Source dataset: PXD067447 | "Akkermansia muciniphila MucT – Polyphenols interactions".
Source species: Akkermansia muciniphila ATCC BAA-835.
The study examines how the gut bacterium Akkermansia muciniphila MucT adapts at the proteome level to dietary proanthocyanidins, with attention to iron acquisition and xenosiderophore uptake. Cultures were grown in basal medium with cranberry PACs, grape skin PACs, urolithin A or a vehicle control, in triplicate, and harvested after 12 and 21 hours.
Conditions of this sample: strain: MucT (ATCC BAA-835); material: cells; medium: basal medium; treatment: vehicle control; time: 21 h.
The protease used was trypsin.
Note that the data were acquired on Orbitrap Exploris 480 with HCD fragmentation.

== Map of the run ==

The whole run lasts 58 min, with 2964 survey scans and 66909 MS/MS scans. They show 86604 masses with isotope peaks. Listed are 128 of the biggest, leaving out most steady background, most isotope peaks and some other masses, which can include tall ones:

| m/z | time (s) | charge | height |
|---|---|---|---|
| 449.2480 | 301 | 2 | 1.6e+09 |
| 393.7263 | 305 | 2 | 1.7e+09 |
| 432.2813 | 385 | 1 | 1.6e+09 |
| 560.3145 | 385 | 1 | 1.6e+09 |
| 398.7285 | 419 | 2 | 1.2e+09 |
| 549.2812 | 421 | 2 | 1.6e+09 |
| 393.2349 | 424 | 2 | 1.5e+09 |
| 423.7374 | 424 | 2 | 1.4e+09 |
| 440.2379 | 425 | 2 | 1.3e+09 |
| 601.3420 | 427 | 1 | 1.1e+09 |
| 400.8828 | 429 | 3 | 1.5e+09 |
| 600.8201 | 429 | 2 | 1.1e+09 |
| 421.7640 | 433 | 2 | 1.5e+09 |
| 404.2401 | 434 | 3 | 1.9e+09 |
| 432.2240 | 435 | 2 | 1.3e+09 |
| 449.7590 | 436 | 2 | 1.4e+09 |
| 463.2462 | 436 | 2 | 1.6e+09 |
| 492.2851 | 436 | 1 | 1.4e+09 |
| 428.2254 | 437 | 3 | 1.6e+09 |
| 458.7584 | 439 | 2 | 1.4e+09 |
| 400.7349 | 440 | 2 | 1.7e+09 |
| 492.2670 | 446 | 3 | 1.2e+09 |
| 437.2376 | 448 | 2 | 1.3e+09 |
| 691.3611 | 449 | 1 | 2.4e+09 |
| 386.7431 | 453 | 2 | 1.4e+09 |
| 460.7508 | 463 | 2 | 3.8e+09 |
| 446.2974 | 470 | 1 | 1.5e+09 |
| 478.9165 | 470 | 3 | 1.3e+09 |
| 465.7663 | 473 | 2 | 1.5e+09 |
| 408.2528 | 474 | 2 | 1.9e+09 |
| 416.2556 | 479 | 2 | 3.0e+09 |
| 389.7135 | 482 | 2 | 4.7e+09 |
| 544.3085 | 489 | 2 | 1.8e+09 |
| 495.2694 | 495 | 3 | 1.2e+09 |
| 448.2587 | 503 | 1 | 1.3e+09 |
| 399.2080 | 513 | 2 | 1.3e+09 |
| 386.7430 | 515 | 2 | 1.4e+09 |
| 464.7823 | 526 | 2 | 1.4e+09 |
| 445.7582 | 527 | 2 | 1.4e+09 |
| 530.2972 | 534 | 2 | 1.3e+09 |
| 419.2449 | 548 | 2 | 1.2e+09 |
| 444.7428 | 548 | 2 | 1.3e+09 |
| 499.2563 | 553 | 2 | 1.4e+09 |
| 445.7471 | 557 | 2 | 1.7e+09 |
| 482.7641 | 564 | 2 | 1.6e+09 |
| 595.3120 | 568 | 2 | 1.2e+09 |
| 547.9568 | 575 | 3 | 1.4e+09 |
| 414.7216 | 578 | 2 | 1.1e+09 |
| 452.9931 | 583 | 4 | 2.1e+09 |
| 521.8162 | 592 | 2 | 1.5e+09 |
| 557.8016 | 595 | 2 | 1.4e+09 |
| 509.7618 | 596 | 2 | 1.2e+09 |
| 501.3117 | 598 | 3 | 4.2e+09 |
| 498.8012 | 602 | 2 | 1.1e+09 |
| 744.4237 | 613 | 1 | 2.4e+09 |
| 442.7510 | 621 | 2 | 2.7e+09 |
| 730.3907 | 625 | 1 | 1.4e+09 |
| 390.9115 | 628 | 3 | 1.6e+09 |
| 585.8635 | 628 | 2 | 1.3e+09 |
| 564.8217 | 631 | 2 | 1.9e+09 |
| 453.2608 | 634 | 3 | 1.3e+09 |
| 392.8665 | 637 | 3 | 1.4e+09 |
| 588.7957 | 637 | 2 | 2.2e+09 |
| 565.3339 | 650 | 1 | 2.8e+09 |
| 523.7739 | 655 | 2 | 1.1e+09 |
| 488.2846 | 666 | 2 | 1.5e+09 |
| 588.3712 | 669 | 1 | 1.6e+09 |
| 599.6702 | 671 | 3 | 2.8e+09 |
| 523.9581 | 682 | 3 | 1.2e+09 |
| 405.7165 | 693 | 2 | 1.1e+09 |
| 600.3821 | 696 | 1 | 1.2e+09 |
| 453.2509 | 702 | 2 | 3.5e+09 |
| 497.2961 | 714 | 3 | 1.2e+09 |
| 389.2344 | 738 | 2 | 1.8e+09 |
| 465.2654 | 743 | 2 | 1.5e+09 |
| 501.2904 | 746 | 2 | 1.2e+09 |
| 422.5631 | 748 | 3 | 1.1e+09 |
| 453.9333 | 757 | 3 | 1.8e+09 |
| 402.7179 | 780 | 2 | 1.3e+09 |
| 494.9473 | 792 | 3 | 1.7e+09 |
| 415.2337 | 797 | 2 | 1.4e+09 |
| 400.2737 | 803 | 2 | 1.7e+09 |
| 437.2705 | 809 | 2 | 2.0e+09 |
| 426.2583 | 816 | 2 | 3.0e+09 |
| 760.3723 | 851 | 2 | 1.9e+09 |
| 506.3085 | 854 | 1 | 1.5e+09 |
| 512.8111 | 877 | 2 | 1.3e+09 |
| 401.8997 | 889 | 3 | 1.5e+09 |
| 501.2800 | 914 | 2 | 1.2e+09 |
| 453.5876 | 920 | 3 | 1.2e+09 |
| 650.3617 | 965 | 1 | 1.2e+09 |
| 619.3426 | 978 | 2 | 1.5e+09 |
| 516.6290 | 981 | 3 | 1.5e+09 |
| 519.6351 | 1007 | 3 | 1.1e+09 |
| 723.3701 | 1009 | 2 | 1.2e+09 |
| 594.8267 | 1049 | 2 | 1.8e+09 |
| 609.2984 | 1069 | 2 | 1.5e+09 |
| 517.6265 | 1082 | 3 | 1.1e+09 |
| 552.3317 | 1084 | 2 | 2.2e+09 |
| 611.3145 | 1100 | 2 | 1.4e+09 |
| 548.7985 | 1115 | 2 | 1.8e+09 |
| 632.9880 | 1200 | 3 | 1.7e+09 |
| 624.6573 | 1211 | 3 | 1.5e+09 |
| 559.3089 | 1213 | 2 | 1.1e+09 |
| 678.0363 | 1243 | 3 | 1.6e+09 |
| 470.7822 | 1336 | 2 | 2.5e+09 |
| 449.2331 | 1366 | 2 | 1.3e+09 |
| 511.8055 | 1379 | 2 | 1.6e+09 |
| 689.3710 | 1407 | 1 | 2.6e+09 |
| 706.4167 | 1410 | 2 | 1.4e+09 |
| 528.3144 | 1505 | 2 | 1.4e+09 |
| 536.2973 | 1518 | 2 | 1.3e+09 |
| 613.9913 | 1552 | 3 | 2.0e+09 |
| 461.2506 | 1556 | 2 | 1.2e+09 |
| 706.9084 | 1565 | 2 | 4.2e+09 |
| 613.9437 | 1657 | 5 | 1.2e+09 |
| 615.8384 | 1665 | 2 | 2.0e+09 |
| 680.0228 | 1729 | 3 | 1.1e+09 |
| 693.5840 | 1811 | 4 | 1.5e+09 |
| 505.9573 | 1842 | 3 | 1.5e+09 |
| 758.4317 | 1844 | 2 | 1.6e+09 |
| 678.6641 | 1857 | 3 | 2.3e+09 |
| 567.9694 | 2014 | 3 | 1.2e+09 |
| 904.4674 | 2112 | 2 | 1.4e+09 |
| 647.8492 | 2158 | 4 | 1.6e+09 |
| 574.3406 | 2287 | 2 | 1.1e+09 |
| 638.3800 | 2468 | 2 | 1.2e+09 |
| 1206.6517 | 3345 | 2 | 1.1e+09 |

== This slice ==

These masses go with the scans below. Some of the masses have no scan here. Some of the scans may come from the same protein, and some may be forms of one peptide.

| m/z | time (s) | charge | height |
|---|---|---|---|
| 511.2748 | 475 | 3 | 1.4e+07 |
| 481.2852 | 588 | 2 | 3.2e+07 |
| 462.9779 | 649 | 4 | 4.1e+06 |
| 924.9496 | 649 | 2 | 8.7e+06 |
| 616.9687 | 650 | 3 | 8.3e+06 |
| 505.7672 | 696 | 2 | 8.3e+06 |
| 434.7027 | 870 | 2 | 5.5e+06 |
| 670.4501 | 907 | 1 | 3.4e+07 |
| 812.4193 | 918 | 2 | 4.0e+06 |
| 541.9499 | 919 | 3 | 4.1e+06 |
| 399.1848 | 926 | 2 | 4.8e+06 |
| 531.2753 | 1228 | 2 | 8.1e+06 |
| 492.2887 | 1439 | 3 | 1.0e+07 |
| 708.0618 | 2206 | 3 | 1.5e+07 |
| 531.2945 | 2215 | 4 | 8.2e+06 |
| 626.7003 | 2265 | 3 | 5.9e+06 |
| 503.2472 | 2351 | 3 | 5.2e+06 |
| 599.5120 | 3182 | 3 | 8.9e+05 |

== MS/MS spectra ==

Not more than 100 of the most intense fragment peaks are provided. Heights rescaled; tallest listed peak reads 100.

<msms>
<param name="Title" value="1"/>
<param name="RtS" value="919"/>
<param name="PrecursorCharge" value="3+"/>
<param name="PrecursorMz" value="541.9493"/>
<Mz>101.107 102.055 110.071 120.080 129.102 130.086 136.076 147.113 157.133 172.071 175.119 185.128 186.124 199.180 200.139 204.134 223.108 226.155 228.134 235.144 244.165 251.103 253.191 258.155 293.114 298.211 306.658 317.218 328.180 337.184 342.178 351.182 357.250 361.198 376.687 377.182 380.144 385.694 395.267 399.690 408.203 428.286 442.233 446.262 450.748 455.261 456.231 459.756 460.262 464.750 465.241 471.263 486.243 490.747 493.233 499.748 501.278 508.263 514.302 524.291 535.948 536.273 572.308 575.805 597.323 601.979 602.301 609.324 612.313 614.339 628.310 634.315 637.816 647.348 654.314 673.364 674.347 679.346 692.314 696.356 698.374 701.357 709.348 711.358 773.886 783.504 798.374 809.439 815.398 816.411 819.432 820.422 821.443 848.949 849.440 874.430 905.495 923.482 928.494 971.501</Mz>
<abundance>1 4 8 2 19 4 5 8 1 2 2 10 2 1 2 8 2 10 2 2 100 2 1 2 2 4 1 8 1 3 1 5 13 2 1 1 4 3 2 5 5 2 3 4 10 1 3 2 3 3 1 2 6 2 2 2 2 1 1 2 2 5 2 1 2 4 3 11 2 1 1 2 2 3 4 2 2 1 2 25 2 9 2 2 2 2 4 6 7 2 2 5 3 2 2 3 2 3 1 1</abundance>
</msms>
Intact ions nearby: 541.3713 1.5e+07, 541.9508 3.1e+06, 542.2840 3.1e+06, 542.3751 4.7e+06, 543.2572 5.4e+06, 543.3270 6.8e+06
Candidate sequences:
- TRKDAENLSYELGK | near certain, 99%
Protein: DNA 3'-5' helicase (Amuc_1075, B2UR16)
Fragment annotation: 696.356 is y6+; 129.102 is y1-H2O+; 609.324 is y5+; 701.357 is b6+; 147.113 is y1+; 317.218 is y3+; 204.134 is y2+; 815.398 is b7+; 809.439 is y7+; 136.076 is imm. Y; 399.690 is b7-NH3++; 351.182 is b6++; 536.273 is parent-NH3+++; 408.203 is b7++; 380.144 is internal SYE; 446.262 is y4+; 798.374 is b7-NH3+; 130.086 is y1-NH3+; 102.055 is imm. E; 654.314 is b11++; 923.482 is y8+; 456.231 is b8-NH3++; 464.750 is b8++; 501.278 is b4+; 535.948 is parent-H2O+++; 499.748 is b9-NH3++; 186.124 is y2-H2O+; 572.308 is b5+; 258.155 is b2+; 673.364 is a6+; 508.263 is b9++; 101.107 is imm. K; 342.178 is b6-H2O++

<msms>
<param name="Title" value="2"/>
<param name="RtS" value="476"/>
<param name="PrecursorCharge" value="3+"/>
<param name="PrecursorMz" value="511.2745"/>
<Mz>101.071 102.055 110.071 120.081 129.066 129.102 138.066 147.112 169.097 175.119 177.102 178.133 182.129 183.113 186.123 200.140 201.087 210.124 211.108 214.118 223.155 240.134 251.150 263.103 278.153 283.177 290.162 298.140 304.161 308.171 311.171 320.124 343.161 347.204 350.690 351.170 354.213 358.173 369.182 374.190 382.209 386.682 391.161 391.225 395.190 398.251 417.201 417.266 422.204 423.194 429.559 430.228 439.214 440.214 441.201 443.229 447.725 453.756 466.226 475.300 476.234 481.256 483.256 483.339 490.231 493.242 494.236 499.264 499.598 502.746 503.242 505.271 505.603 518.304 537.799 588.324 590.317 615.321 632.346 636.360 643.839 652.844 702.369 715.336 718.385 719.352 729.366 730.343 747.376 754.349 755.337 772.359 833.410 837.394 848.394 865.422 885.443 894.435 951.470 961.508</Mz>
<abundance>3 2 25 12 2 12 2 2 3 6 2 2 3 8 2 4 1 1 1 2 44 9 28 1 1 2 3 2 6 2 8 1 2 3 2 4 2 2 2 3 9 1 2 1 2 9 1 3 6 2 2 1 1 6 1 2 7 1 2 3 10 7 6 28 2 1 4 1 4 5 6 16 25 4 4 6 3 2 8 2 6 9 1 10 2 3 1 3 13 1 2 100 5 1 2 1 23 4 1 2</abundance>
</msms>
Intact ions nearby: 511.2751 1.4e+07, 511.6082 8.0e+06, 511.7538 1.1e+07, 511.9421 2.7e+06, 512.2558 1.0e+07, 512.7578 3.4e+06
Candidate sequences:
- QVETLKDQDKTAR | near certain, 99%
Protein: DNA 3'-5' helicase (Amuc_1075, B2UR16)
Fragment annotation: 505.603 is parent-NH3+++; 505.271 is parent-H2O+++; 652.844 is y11++; 481.256 is y8++; 643.839 is b11++; 588.324 is y10++; 440.214 is b4-H2O+; 175.119 is y1+; 833.410 is y7+; 200.140 is a2+; 537.799 is y9++; 101.071 is a1+; 475.300 is y4+; 347.204 is y3+; 102.055 is imm. E; 961.508 is y8+; 718.385 is y6+; 350.690 is y6-H2O++; 210.124 is b2-H2O+; 441.201 is b4-NH3+; 211.108 is b2-NH3+
Further peaks fit a co-eluting peptide: HIGPQGEER (2+), giving 251.150 is b2+; 304.161 is y2+; 308.171 is b3+; 715.336 is y6+; 719.352 is b7+; 772.359 is y7+; 848.394 is b8+; 885.443 is y8+

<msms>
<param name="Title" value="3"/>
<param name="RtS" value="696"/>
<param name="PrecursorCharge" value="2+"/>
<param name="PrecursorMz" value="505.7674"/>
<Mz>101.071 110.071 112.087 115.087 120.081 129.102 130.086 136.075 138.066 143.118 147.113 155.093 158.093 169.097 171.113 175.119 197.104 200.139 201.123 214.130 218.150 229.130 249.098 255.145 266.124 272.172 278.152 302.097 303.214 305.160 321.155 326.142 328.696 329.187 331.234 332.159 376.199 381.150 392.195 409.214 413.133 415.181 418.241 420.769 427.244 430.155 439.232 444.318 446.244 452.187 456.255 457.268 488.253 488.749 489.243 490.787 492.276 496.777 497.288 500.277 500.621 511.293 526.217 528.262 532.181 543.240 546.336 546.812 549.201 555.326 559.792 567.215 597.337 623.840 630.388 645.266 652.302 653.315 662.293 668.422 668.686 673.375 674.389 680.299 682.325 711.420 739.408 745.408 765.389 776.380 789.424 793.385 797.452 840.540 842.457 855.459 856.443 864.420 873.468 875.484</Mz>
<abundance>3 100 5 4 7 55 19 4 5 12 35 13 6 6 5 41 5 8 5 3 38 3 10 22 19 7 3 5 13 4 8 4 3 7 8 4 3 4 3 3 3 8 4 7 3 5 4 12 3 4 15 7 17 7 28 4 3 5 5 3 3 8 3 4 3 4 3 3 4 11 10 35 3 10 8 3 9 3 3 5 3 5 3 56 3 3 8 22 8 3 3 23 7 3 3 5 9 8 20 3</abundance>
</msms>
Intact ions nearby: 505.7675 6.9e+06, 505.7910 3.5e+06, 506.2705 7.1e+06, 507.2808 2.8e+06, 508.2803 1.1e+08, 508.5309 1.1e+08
Candidate sequences:
- HQDADLLAK | near certain, 99%
Protein: Sulfatase (Amuc_1182, B2URC2)
Fragment annotation: 110.071 is imm. H; 680.299 is b6+; 129.102 is y1-H2O+; 218.150 is y2+; 147.113 is y1+; 567.215 is b5+; 793.385 is b7+; 745.408 is y7+; 873.468 is y8+; 130.086 is y1-NH3+; 266.124 is b2+; 444.318 is y4+; 249.098 is b2-NH3+; 652.302 is a6+; 856.443 is y8-NH3+; 331.234 is y3+; 864.420 is b8+; 630.388 is y6+; 415.181 is internal DADL; 765.389 is a7+; 200.139 is y2-H2O+; 855.459 is y8-H2O+; 430.155 is internal QDAD; 302.097 is internal DAD; 201.123 is y2-NH3+; 549.201 is b5-H2O+; 381.150 is b3+; 452.187 is b4+; 101.071 is imm. Q; 662.293 is b6-H2O+
Further peaks fit a co-eluting peptide: GLVKSLEDQKDKR (3+), giving 171.113 is b2+; 175.119 is y1+; 303.214 is y2+; 418.241 is y3+; 546.336 is y4+; 674.389 is y5+; 789.424 is y6+; 842.457 is b8+

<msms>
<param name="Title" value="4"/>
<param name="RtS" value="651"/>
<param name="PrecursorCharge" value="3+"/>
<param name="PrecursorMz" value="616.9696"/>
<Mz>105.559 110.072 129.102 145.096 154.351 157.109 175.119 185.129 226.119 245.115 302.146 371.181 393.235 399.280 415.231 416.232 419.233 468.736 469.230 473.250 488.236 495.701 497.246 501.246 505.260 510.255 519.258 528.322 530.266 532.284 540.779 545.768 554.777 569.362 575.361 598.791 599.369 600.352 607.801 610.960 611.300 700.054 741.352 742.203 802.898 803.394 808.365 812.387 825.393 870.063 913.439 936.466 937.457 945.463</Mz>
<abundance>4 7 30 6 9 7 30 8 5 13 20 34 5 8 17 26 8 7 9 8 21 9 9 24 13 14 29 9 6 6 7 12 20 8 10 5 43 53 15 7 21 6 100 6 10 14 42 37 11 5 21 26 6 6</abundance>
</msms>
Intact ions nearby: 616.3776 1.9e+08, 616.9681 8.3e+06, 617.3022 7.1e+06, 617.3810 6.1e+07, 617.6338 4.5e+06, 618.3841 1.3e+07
Candidate sequences:
- LMREYDKTAPDRQPE | very likely, 90%
Protein: Sulfatase (Amuc_1182, B2URC2)
Fragment annotation: 741.352 is y6+; 808.365 is b6+; 812.387 is y7+; 371.181 is y6++; 519.258 is b8++; 936.466 is b7+; 611.300 is parent-NH3+++; 913.439 is y8+; 554.777 is b9++; 510.255 is b8-H2O++; 803.394 is b13++ 13C; 245.115 is y2+; 545.768 is b9-H2O++; 802.898 is b13++; 497.246 is internal PDRQ; 468.736 is b7++; 610.960 is parent-H2O+++; 226.119 is internal QP

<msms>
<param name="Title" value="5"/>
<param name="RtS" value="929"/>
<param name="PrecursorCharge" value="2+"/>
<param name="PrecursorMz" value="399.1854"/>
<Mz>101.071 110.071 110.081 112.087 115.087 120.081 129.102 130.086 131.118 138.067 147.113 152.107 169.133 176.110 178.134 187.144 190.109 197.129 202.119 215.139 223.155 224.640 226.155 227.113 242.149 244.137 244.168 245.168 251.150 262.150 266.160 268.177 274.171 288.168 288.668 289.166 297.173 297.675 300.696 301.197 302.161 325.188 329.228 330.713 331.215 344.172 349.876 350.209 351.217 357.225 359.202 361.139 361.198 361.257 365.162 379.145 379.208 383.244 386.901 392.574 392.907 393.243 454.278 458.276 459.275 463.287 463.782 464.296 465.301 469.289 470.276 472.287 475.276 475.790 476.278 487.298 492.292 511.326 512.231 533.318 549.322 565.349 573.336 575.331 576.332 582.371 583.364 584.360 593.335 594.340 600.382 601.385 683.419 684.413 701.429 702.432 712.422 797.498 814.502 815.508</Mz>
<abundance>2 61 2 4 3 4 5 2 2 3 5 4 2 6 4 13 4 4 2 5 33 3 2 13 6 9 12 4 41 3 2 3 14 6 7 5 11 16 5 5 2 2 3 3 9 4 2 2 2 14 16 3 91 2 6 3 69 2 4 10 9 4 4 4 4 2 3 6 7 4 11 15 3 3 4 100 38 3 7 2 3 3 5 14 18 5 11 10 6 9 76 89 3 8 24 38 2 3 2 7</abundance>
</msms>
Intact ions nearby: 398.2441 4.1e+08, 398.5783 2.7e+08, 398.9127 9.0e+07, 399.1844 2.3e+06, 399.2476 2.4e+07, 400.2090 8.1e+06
Candidate sequences:
- EGVFCSR | very likely, 90%
Protein: Sulfatase (Amuc_1182, B2URC2)
Fragment annotation: 244.137 is y2-H2O+; 512.231 is y4+; 365.162 is y3+; 120.081 is imm. F; 112.087 is imm. R-NH3; 262.150 is y2+
Further peaks fit a co-eluting peptide: HIQLTLSRPK (3+), giving 147.113 is y1+; 251.150 is b2+; 379.208 is b3+; 487.298 is y4+; 492.292 is b4+; 600.382 is y5+; 701.429 is y6+

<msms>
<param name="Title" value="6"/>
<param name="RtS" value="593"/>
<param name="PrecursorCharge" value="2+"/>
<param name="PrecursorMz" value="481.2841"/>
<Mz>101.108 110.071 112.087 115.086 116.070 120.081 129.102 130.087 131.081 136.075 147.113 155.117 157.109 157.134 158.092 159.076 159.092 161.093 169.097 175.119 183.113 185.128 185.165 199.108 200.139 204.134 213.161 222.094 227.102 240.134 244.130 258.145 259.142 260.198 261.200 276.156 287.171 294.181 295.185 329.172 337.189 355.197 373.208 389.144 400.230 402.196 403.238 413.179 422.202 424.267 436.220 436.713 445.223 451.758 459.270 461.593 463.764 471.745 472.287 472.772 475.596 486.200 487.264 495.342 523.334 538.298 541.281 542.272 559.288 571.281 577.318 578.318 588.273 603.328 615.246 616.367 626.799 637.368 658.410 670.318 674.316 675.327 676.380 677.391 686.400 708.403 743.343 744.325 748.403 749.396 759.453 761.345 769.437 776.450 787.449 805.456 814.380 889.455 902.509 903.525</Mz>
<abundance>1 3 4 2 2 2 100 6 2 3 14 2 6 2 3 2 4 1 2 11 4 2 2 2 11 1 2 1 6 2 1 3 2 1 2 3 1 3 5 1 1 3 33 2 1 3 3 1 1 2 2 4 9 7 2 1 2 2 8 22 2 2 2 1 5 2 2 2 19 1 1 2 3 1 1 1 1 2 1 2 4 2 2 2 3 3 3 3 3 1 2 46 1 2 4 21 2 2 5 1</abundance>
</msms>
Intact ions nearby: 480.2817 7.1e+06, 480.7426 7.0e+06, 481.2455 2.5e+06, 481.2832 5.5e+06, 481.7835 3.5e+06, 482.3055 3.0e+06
Candidate sequences:
- RPAVVYTR | near certain, 99%
Protein: DNA 3'-5' helicase (Amuc_1075, B2UR16)
Fragment annotation: 472.772 is parent-NH3++; 805.456 is y7+; 175.119 is y1+; 157.109 is y1-H2O+; 523.334 is b5+; 787.449 is b7+; 112.087 is imm. R-NH3; 136.075 is imm. Y; 686.400 is b6+; 708.403 is y6+; 158.092 is y1-NH3+; 259.142 is y2-NH3+; 759.453 is a7+; 637.368 is y5+; 424.267 is b4+; 538.298 is y4+; 422.202 is y3-NH3+; 495.342 is a5+; 769.437 is b7-H2O+
Further peaks fit a co-eluting peptide: AKSDWPEK (2+), giving 147.113 is y1+; 200.139 is b2+; 276.156 is y2+; 287.171 is b3+; 373.208 is y3+; 402.196 is b4+; 559.288 is y4+; 588.273 is b5+; 674.316 is y5+; 761.345 is y6+

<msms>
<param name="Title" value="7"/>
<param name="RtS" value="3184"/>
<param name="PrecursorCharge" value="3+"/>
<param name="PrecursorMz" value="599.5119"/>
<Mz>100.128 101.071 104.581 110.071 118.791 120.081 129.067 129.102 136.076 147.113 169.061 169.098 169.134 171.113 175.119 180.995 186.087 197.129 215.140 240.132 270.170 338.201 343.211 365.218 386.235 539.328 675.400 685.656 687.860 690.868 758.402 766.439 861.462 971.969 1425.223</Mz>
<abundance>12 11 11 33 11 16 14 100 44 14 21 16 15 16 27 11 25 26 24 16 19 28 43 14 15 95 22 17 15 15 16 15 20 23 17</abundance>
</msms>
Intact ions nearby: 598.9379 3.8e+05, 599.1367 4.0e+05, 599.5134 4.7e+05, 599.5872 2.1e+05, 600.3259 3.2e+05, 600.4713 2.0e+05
Candidate sequences: unassigned

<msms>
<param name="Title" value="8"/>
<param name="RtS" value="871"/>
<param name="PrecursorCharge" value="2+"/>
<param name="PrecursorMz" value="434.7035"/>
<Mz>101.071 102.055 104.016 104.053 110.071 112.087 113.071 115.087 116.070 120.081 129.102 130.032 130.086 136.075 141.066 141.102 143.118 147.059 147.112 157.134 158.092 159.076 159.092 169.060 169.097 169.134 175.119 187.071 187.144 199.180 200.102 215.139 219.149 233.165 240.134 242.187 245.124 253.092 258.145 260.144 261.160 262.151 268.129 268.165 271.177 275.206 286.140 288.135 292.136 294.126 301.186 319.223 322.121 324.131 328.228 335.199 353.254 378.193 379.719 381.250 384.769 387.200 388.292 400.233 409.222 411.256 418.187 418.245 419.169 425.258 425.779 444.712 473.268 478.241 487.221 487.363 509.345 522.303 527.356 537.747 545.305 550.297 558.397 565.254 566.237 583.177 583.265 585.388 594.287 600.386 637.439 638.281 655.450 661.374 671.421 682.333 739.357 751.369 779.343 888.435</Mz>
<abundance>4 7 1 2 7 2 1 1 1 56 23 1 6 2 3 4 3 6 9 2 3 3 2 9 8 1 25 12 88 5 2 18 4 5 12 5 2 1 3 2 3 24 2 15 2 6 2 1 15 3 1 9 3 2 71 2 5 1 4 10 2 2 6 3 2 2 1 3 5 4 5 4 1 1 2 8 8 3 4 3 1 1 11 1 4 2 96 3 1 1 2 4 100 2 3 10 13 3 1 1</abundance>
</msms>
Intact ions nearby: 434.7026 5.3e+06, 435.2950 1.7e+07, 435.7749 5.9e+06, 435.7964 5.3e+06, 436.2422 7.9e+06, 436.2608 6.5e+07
Candidate sequences:
- EGVFC(pam)SR | likely, 75%
- something unlisted | long shot, 25%
Protein: Sulfatase (Amuc_1182, B2URC2), if the peptide is right
Fragment annotation: 583.265 is y4+; 120.081 is imm. F; 175.119 is y1+; 262.151 is y2+; 292.136 is y4++; 739.357 is y6+; 187.071 is b2+; 682.333 is y5+; 169.060 is b2-H2O+; 102.055 is a1+; 419.169 is y3-NH3+; 566.237 is y4-NH3+; 158.092 is y1-NH3+; 159.076 is a2+; 258.145 is a3+; 286.140 is b3+; 268.129 is b3-H2O+; 112.087 is imm. R-NH3; 245.124 is y2-NH3+; 418.187 is y3-H2O+; 565.254 is y4-H2O+

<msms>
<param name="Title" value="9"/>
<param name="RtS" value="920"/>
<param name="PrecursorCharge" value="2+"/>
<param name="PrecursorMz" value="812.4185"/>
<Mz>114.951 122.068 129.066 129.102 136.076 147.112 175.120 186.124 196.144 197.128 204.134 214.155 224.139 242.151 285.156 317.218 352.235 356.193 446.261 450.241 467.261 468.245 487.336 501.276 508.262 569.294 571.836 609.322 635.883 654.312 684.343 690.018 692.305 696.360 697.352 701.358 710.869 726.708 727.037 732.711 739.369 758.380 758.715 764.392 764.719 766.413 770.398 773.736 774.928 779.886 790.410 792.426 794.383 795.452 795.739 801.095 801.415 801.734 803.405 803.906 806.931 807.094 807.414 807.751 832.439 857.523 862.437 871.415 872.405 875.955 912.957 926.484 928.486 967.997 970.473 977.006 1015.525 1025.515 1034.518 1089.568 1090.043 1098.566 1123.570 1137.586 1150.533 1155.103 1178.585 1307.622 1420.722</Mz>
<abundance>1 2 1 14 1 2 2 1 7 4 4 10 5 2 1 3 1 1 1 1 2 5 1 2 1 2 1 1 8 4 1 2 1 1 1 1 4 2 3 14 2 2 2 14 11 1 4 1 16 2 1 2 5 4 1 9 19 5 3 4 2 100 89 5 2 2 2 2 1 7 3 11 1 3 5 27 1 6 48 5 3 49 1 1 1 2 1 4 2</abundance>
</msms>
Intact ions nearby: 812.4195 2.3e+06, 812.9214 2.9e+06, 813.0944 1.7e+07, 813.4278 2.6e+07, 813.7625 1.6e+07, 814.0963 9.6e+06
Same neutral mass as scan 1, at another charge and at about the same time. Recurring here: that scan's b9++, b11++, y1+, y2+, y3+, y4+, y5+ and y6+.
Candidate sequences:
- TRKDAENLSYELGK | near certain, 99%
Protein: DNA 3'-5' helicase (Amuc_1075, B2UR16)
Fragment annotation: 1034.518 is y9-H2O+; 129.102 is y1-H2O+; 1307.622 is b11+; 803.906 is parent-NH3++; 204.134 is y2+; 710.869 is b12++; 654.312 is b11++; 317.218 is y3+; 803.405 is parent-H2O++; 501.276 is b4+; 792.426 is y7-NH3+; 1420.722 is b12+; 147.112 is y1+; 739.369 is b13++; 1015.525 is b9+; 928.486 is b8+; 1178.585 is b10+; 446.261 is y4+; 696.360 is y6+; 186.124 is y2-H2O+; 1123.570 is y10+; 508.262 is b9++; 684.343 is b6-NH3+; 136.076 is imm. Y; 609.322 is y5+; 701.358 is b6+

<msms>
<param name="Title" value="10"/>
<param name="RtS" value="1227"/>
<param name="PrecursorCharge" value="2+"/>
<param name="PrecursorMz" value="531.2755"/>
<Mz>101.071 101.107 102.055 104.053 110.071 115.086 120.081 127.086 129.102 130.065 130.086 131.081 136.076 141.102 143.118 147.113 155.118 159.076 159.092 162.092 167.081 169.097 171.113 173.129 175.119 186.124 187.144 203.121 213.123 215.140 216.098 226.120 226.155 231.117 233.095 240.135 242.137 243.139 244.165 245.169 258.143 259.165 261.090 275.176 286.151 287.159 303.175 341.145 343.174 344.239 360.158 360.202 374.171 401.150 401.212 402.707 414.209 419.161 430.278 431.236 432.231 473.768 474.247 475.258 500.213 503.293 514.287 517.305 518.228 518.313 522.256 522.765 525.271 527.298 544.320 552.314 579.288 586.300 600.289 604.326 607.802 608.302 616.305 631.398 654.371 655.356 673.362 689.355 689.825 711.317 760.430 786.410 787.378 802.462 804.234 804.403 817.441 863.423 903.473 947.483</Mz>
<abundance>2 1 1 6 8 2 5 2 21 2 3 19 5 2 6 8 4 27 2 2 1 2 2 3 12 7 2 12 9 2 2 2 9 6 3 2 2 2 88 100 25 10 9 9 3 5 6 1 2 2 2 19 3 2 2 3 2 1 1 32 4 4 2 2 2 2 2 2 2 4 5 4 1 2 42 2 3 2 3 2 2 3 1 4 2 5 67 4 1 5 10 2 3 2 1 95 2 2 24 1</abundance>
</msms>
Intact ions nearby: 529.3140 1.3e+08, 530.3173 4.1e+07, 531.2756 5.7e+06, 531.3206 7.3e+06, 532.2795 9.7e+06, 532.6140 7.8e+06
Candidate sequences:
- SAVMELAGQR | near certain, 99%
Protein: DNA 3'-5' helicase (Amuc_1075, B2UR16)
Fragment annotation: 804.403 is y7+; 673.362 is y6+; 544.320 is y5+; 431.236 is y4+; 159.076 is b2+; 258.143 is b3+; 903.473 is y8+; 360.202 is y3+; 131.081 is a2+; 203.121 is internal VM-CO; 175.119 is y1+; 261.090 is internal ME; 303.175 is y2+; 231.117 is internal VM; 143.118 is internal AV-CO; 104.053 is imm. M; 655.356 is y6-H2O+; 522.765 is parent-NH3++; 286.151 is y2-NH3+; 787.378 is y7-NH3+; 233.095 is internal ME-CO; 374.171 is internal MEL; 402.707 is y7++; 414.209 is y4-NH3+; 360.158 is internal VME; 240.135 is b3-H2O+; 343.174 is y3-NH3+; 101.071 is imm. Q; 527.298 is y5-NH3+; 171.113 is internal AV; 518.228 is b5+; 500.213 is b5-H2O+; 102.055 is imm. E

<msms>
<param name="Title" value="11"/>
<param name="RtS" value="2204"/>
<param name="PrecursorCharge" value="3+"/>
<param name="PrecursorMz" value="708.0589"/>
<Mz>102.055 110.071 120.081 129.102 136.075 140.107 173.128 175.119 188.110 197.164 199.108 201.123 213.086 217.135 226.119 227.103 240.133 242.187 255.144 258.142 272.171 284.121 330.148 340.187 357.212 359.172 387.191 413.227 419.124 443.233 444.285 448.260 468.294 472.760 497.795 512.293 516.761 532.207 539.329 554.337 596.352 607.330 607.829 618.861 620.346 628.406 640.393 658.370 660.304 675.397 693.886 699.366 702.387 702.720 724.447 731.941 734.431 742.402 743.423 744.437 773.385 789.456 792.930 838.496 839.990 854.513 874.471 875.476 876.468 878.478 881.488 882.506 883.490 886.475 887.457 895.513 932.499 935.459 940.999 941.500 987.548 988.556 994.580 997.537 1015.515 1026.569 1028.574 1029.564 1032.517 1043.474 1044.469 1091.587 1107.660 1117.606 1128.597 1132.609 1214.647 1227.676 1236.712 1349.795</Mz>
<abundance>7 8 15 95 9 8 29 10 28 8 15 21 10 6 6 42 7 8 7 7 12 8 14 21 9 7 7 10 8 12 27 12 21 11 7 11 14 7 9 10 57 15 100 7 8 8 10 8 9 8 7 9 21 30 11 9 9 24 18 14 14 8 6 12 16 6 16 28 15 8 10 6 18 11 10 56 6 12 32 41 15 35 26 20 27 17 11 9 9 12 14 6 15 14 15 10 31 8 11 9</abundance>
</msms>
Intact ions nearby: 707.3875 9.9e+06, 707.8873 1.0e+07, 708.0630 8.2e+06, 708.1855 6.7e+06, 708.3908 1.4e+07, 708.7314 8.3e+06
Candidate sequences:
- KLDGMDILELVGNKGAPVPR | near certain, 99%
Protein: Sulfatase (Amuc_1182, B2URC2)
Fragment annotation: 596.352 is y6+; 895.513 is y9+; 941.500 is y18++ 13C; 940.999 is y18++; 702.720 is parent-NH3+++ 13C; 1015.515 is b9+; 994.580 is y10+; 468.294 is y4+; 340.187 is b3-NH3+; 702.387 is parent-NH3+++; 997.537 is y19++; 883.490 is y17++; 874.471 is y17-H2O++; 1128.597 is b10+; 199.108 is b4-NH3++; 876.468 is b17++; 1107.660 is y11+; 773.385 is b7+; 448.260 is y9++; 838.496 is y8+; 272.171 is y2+; 724.447 is y7+; 886.475 is b8+; 1236.712 is y12+; 175.119 is y1+; 554.337 is y11++; 660.304 is b6+; 539.329 is y5+; 357.212 is b3+; 1349.795 is y13+; 731.941 is y14++; 878.478 is y9-NH3+; 1227.676 is b11+; 242.187 is b2+; 789.456 is y15++; 675.397 is y13++; 419.124 is internal DGMD; 497.795 is y10++; 255.144 is y2-NH3+; 387.191 is b7++; 618.861 is y12++; 102.055 is imm. E; 226.119 is internal GAP; 932.499 is y18-NH3++

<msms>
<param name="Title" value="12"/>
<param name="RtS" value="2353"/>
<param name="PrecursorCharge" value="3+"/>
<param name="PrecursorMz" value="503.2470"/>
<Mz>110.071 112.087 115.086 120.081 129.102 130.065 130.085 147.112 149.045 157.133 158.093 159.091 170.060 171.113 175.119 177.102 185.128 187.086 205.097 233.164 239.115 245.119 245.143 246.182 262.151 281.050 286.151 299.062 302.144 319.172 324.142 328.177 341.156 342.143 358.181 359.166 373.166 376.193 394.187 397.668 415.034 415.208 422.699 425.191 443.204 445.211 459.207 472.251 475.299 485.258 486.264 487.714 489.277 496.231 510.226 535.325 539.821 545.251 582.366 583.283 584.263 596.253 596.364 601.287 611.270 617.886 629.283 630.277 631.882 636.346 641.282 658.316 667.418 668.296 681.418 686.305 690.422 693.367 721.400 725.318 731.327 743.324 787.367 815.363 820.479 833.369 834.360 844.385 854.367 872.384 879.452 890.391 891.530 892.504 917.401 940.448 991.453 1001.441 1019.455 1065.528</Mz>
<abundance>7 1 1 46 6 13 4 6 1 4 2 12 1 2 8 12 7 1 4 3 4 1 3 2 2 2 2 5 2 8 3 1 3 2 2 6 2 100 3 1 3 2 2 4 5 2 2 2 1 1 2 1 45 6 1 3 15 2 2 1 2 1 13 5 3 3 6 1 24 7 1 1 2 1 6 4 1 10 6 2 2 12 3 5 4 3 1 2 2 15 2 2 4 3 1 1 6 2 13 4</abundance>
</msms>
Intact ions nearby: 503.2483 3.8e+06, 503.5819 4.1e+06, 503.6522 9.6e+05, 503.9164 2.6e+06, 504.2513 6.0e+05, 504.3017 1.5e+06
Candidate sequences:
- GFTHWWGFLGGSR | near certain, 99%
Protein: Sulfatase (Amuc_1182, B2URC2)
Fragment annotation: 376.193 is y4+; 120.081 is imm. F; 489.277 is y5+; 872.384 is b7+; 1019.455 is b8+; 177.102 is a2+; 159.091 is imm. W; 693.367 is y7+; 319.172 is y3+; 175.119 is y1+; 636.346 is y6+; 110.071 is imm. H; 629.283 is b5+; 359.166 is y4-NH3+; 991.453 is a8+; 601.287 is a5+; 815.363 is b6+; 443.204 is b4+; 239.115 is internal TH; 1065.528 is y9+; 205.097 is b2+; 425.191 is b4-H2O+; 787.367 is a6+; 245.143 is y5++; 611.270 is b5-H2O+; 302.144 is y3-NH3+; 844.385 is a7+; 171.113 is internal LG; 1001.441 is b8-H2O+; 854.367 is b7-H2O+; 158.093 is y1-NH3+; 879.452 is y8+; 472.251 is y5-NH3+; 358.181 is y4-H2O+; 262.151 is y2+; 415.208 is a4+; 373.166 is internal WW; 112.087 is imm. R-NH3; 187.086 is b2-H2O+; 510.226 is b8++

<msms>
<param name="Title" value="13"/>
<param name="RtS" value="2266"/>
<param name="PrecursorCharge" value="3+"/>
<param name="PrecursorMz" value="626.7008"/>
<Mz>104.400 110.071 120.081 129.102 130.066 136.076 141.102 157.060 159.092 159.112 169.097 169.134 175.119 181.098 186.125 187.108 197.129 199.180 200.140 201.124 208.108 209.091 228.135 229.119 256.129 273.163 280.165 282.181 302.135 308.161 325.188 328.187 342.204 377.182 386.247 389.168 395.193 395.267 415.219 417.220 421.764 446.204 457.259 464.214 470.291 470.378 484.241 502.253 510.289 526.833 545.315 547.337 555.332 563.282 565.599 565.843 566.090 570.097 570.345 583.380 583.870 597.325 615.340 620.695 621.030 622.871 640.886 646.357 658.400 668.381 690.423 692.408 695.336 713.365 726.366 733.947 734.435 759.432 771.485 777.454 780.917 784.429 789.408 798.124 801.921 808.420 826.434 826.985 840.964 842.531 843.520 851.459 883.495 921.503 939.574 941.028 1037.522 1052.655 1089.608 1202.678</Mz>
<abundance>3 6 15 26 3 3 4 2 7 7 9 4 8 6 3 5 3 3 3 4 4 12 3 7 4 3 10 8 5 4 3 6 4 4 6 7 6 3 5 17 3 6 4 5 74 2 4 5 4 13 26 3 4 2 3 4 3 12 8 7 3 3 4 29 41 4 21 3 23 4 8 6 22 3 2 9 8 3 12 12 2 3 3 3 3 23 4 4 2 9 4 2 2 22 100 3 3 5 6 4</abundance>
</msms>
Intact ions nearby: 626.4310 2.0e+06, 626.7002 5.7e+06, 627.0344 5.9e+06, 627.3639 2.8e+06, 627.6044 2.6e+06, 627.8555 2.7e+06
Candidate sequences:
- QPVSSVDLLPALLKANGR | near certain, 99%
Protein: Sulfatase (Amuc_1182, B2URC2)
Fragment annotation: 939.574 is y9+; 470.291 is y9++; 621.030 is parent-NH3+++; 620.695 is parent-H2O+++; 545.315 is y5+; 658.400 is y6+; 808.420 is b8-H2O+; 695.336 is b7-H2O+; 921.503 is b9-H2O+; 640.886 is y12++; 417.220 is y4+; 526.833 is y10++; 771.485 is y7+; 777.454 is y15++; 209.091 is b2-NH3+; 842.531 is y8+; 733.947 is y14++; 169.097 is internal PA; 282.181 is internal LPA; 690.423 is y13++; 175.119 is y1+; 583.380 is y11++; 389.168 is internal SSVD; 229.119 is internal DL; 159.112 is internal VS-CO; 328.187 is internal VDL; 395.193 is b4-NH3+; 386.247 is y7++; 187.108 is internal VS; 1052.655 is y10+; 302.135 is internal SVD; 415.219 is internal SVDL; 201.124 is internal DL-CO; 826.985 is y16++; 1202.678 is b12-H2O+; 141.102 is internal PA-CO; 169.134 is internal PV-CO; 342.204 is internal DLL; 826.434 is b8+; 308.161 is b3-NH3+; 208.108 is b2-H2O+; 273.163 is y5++; 395.267 is internal LLPA; 325.188 is b3+; 200.140 is internal KA; 421.764 is y8++; 197.129 is internal PV

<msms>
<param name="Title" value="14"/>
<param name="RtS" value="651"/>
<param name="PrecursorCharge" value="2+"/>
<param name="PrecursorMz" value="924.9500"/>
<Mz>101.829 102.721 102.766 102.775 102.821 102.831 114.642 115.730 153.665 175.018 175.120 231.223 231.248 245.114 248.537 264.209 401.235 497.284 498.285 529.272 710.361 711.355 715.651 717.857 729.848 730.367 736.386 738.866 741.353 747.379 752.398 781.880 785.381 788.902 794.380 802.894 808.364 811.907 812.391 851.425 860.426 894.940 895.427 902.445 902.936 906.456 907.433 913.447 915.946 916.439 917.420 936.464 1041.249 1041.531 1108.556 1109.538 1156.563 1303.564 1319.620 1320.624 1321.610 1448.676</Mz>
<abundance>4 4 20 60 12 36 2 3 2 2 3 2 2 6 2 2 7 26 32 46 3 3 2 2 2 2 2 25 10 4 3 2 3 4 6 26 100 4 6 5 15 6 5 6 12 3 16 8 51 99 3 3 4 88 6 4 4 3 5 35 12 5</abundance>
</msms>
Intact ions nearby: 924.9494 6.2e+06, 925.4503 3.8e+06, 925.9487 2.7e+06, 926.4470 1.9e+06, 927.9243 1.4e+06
The same neutral mass as scan 4, at another charge and at about the same time. The peaks in common include scan 4's b6+, b7+, b13++, y2+, y6+, y7+ and y8+.
Candidate sequences:
- LMREYDKTAPDRQPE | near certain, 99%
Protein: Sulfatase (Amuc_1182, B2URC2)
Fragment annotation: 808.364 is b6+; 916.439 is parent-NH3++; 1041.531 is y9+; 915.946 is parent-H2O++; 529.272 is y4+; 1320.624 is b11+; 802.894 is b13++; 738.866 is b12++; 741.353 is y6+; 913.447 is y8+; 401.235 is b3+; 245.114 is y2+; 812.391 is y7+; 1108.556 is b9+; 794.380 is y7-H2O+; 1448.676 is y12+; 851.425 is b14++; 1319.620 is y11+; 895.427 is y8-H2O+; 1156.563 is y10+; 936.464 is b7+; 730.367 is b12-NH3++

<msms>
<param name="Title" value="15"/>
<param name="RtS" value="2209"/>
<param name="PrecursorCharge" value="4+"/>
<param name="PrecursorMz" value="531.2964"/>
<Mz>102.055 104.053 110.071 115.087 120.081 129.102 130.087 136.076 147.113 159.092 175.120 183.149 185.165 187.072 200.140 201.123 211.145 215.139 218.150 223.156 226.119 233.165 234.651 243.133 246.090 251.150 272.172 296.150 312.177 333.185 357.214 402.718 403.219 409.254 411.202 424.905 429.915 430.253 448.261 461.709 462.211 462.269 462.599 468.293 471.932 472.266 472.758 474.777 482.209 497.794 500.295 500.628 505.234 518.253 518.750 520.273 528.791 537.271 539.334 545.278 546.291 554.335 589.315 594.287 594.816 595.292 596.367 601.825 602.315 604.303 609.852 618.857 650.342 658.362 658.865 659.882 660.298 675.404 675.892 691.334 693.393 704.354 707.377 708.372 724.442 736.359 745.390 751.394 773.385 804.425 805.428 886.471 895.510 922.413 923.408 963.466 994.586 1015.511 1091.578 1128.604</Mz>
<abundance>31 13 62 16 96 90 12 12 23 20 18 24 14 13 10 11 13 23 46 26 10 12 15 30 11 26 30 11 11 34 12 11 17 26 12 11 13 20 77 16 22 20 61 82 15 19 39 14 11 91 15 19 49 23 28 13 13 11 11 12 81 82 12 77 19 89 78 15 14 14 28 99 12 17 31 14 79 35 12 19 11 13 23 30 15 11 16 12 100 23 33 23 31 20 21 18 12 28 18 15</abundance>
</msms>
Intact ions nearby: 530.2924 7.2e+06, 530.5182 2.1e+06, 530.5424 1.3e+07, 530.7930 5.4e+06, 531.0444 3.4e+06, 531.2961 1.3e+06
The same neutral mass as scan 11, at another charge and at about the same time. Recurring here: that scan's y7+, y9+, y9++, y10+, y10++, y11++, y12++ and y13++.
Candidate sequences:
- KLDGMDILELVGNKGAPVPR | near certain, 99%
Protein: Sulfatase (Amuc_1182, B2URC2)
Fragment annotation: 773.385 is b7+; 618.857 is y12++; 497.794 is y10++; 468.293 is y4+; 554.335 is y11++; 660.298 is b6+; 448.261 is y9++; 675.404 is y13++; 102.055 is imm. E; 895.510 is y9+; 272.172 is y2+; 1015.511 is b9+; 609.852 is y12-H2O++; 886.471 is b8+; 175.120 is y1+; 745.390 is a7+; 234.651 is y4++; 1128.604 is b10+; 724.442 is y7+; 104.053 is imm. M; 545.278 is b5+; 357.214 is b3+; 994.586 is y10+; 539.334 is y5+; 226.119 is internal GAP
Further peaks fit a co-eluting peptide: HIDDKGFIKFLPLGGFDAK (4+), giving 147.113 is y1+; 218.150 is y2+; 251.150 is b2+; 537.271 is y5+; 594.287 is y6+; 707.377 is y7+; 804.425 is y8+

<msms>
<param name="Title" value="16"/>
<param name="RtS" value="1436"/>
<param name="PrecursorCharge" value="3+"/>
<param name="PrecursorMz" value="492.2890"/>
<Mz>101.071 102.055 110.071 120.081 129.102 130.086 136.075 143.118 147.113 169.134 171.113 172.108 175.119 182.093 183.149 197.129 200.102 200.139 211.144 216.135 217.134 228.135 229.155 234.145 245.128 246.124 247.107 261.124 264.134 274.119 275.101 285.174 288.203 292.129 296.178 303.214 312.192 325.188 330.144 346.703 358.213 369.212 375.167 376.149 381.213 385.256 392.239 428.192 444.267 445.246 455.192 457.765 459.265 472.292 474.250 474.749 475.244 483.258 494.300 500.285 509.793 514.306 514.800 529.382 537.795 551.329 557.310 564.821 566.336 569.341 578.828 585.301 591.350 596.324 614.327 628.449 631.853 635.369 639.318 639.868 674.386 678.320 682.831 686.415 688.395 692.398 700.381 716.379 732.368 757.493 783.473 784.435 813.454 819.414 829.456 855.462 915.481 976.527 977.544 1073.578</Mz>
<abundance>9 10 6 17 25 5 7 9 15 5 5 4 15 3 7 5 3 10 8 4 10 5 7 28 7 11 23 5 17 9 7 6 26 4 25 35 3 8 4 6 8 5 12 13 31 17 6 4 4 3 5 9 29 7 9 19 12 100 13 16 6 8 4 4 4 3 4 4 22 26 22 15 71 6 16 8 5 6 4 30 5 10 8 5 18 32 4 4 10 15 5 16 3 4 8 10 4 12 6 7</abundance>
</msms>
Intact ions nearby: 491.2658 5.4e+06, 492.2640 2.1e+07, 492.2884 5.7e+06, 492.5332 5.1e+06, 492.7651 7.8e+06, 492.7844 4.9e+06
Candidate sequences:
- VPFIIRYPADKR | very likely, 90%
Protein: Sulfatase (Amuc_1182, B2URC2)
Fragment annotation: 303.214 is y2+; 639.868 is y10++; 459.265 is y11+++; 566.336 is y9++; 688.395 is y11++; 120.081 is imm. F; 175.119 is y1+; 732.368 is y6-NH3+; 136.075 is imm. Y; 509.793 is y8++; 169.134 is a2+; 197.129 is b2+
Further peaks fit a co-eluting peptide: QYTPLFSK (2+), giving 147.113 is y1+; 234.145 is y2+; 292.129 is b2+; 381.213 is y3+; 494.300 is y4+; 591.350 is y5+; 692.398 is y6+; 855.462 is y7+

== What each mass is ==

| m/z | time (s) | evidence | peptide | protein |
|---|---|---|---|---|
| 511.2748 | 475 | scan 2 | QVETLKDQDKTAR | DNA 3'-5' helicase (B2UR16) |
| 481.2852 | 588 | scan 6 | RPAVVYTR | DNA 3'-5' helicase (B2UR16) |
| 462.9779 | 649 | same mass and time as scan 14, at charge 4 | LMREYDKTAPDRQPE | Sulfatase (B2URC2) |
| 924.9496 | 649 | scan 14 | LMREYDKTAPDRQPE | Sulfatase (B2URC2) |
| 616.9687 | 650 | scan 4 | LMREYDKTAPDRQPE | Sulfatase (B2URC2) |
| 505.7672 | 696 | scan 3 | HQDADLLAK | Sulfatase (B2URC2) |
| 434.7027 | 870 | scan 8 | EGVFC(pam)SR (uncertain) | Sulfatase (B2URC2), if the peptide is right |
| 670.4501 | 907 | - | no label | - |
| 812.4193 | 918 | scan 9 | TRKDAENLSYELGK | DNA 3'-5' helicase (B2UR16) |
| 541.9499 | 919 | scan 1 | TRKDAENLSYELGK | DNA 3'-5' helicase (B2UR16) |
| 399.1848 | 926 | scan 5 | EGVFCSR | Sulfatase (B2URC2) |
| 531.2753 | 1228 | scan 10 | SAVMELAGQR | DNA 3'-5' helicase (B2UR16) |
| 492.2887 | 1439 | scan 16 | VPFIIRYPADKR | Sulfatase (B2URC2) |
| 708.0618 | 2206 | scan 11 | KLDGMDILELVGNKGAPVPR | Sulfatase (B2URC2) |
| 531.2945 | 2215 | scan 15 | KLDGMDILELVGNKGAPVPR | Sulfatase (B2URC2) |
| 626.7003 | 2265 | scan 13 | QPVSSVDLLPALLKANGR | Sulfatase (B2URC2) |
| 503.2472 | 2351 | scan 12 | GFTHWWGFLGGSR | Sulfatase (B2URC2) |
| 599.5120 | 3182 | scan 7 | no label | - |

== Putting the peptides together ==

- Scans 1, 2, 6, 9 and 10: 4 peptides of DNA 3'-5' helicase (Amuc_1075, B2UR16). These scans cover residues 208-220, 231-252 and 569-578 of its 632 residues.
- Scans 3, 4, 5, 11, 12, 13, 14, 15 and 16: 7 peptides of Sulfatase (Amuc_1182, B2URC2). These scans cover residues 63-69, 151-163, 311-322, 331-348, 353-372, 419-427 and 451-465 of its 465 residues. Scan 8 may belong here too.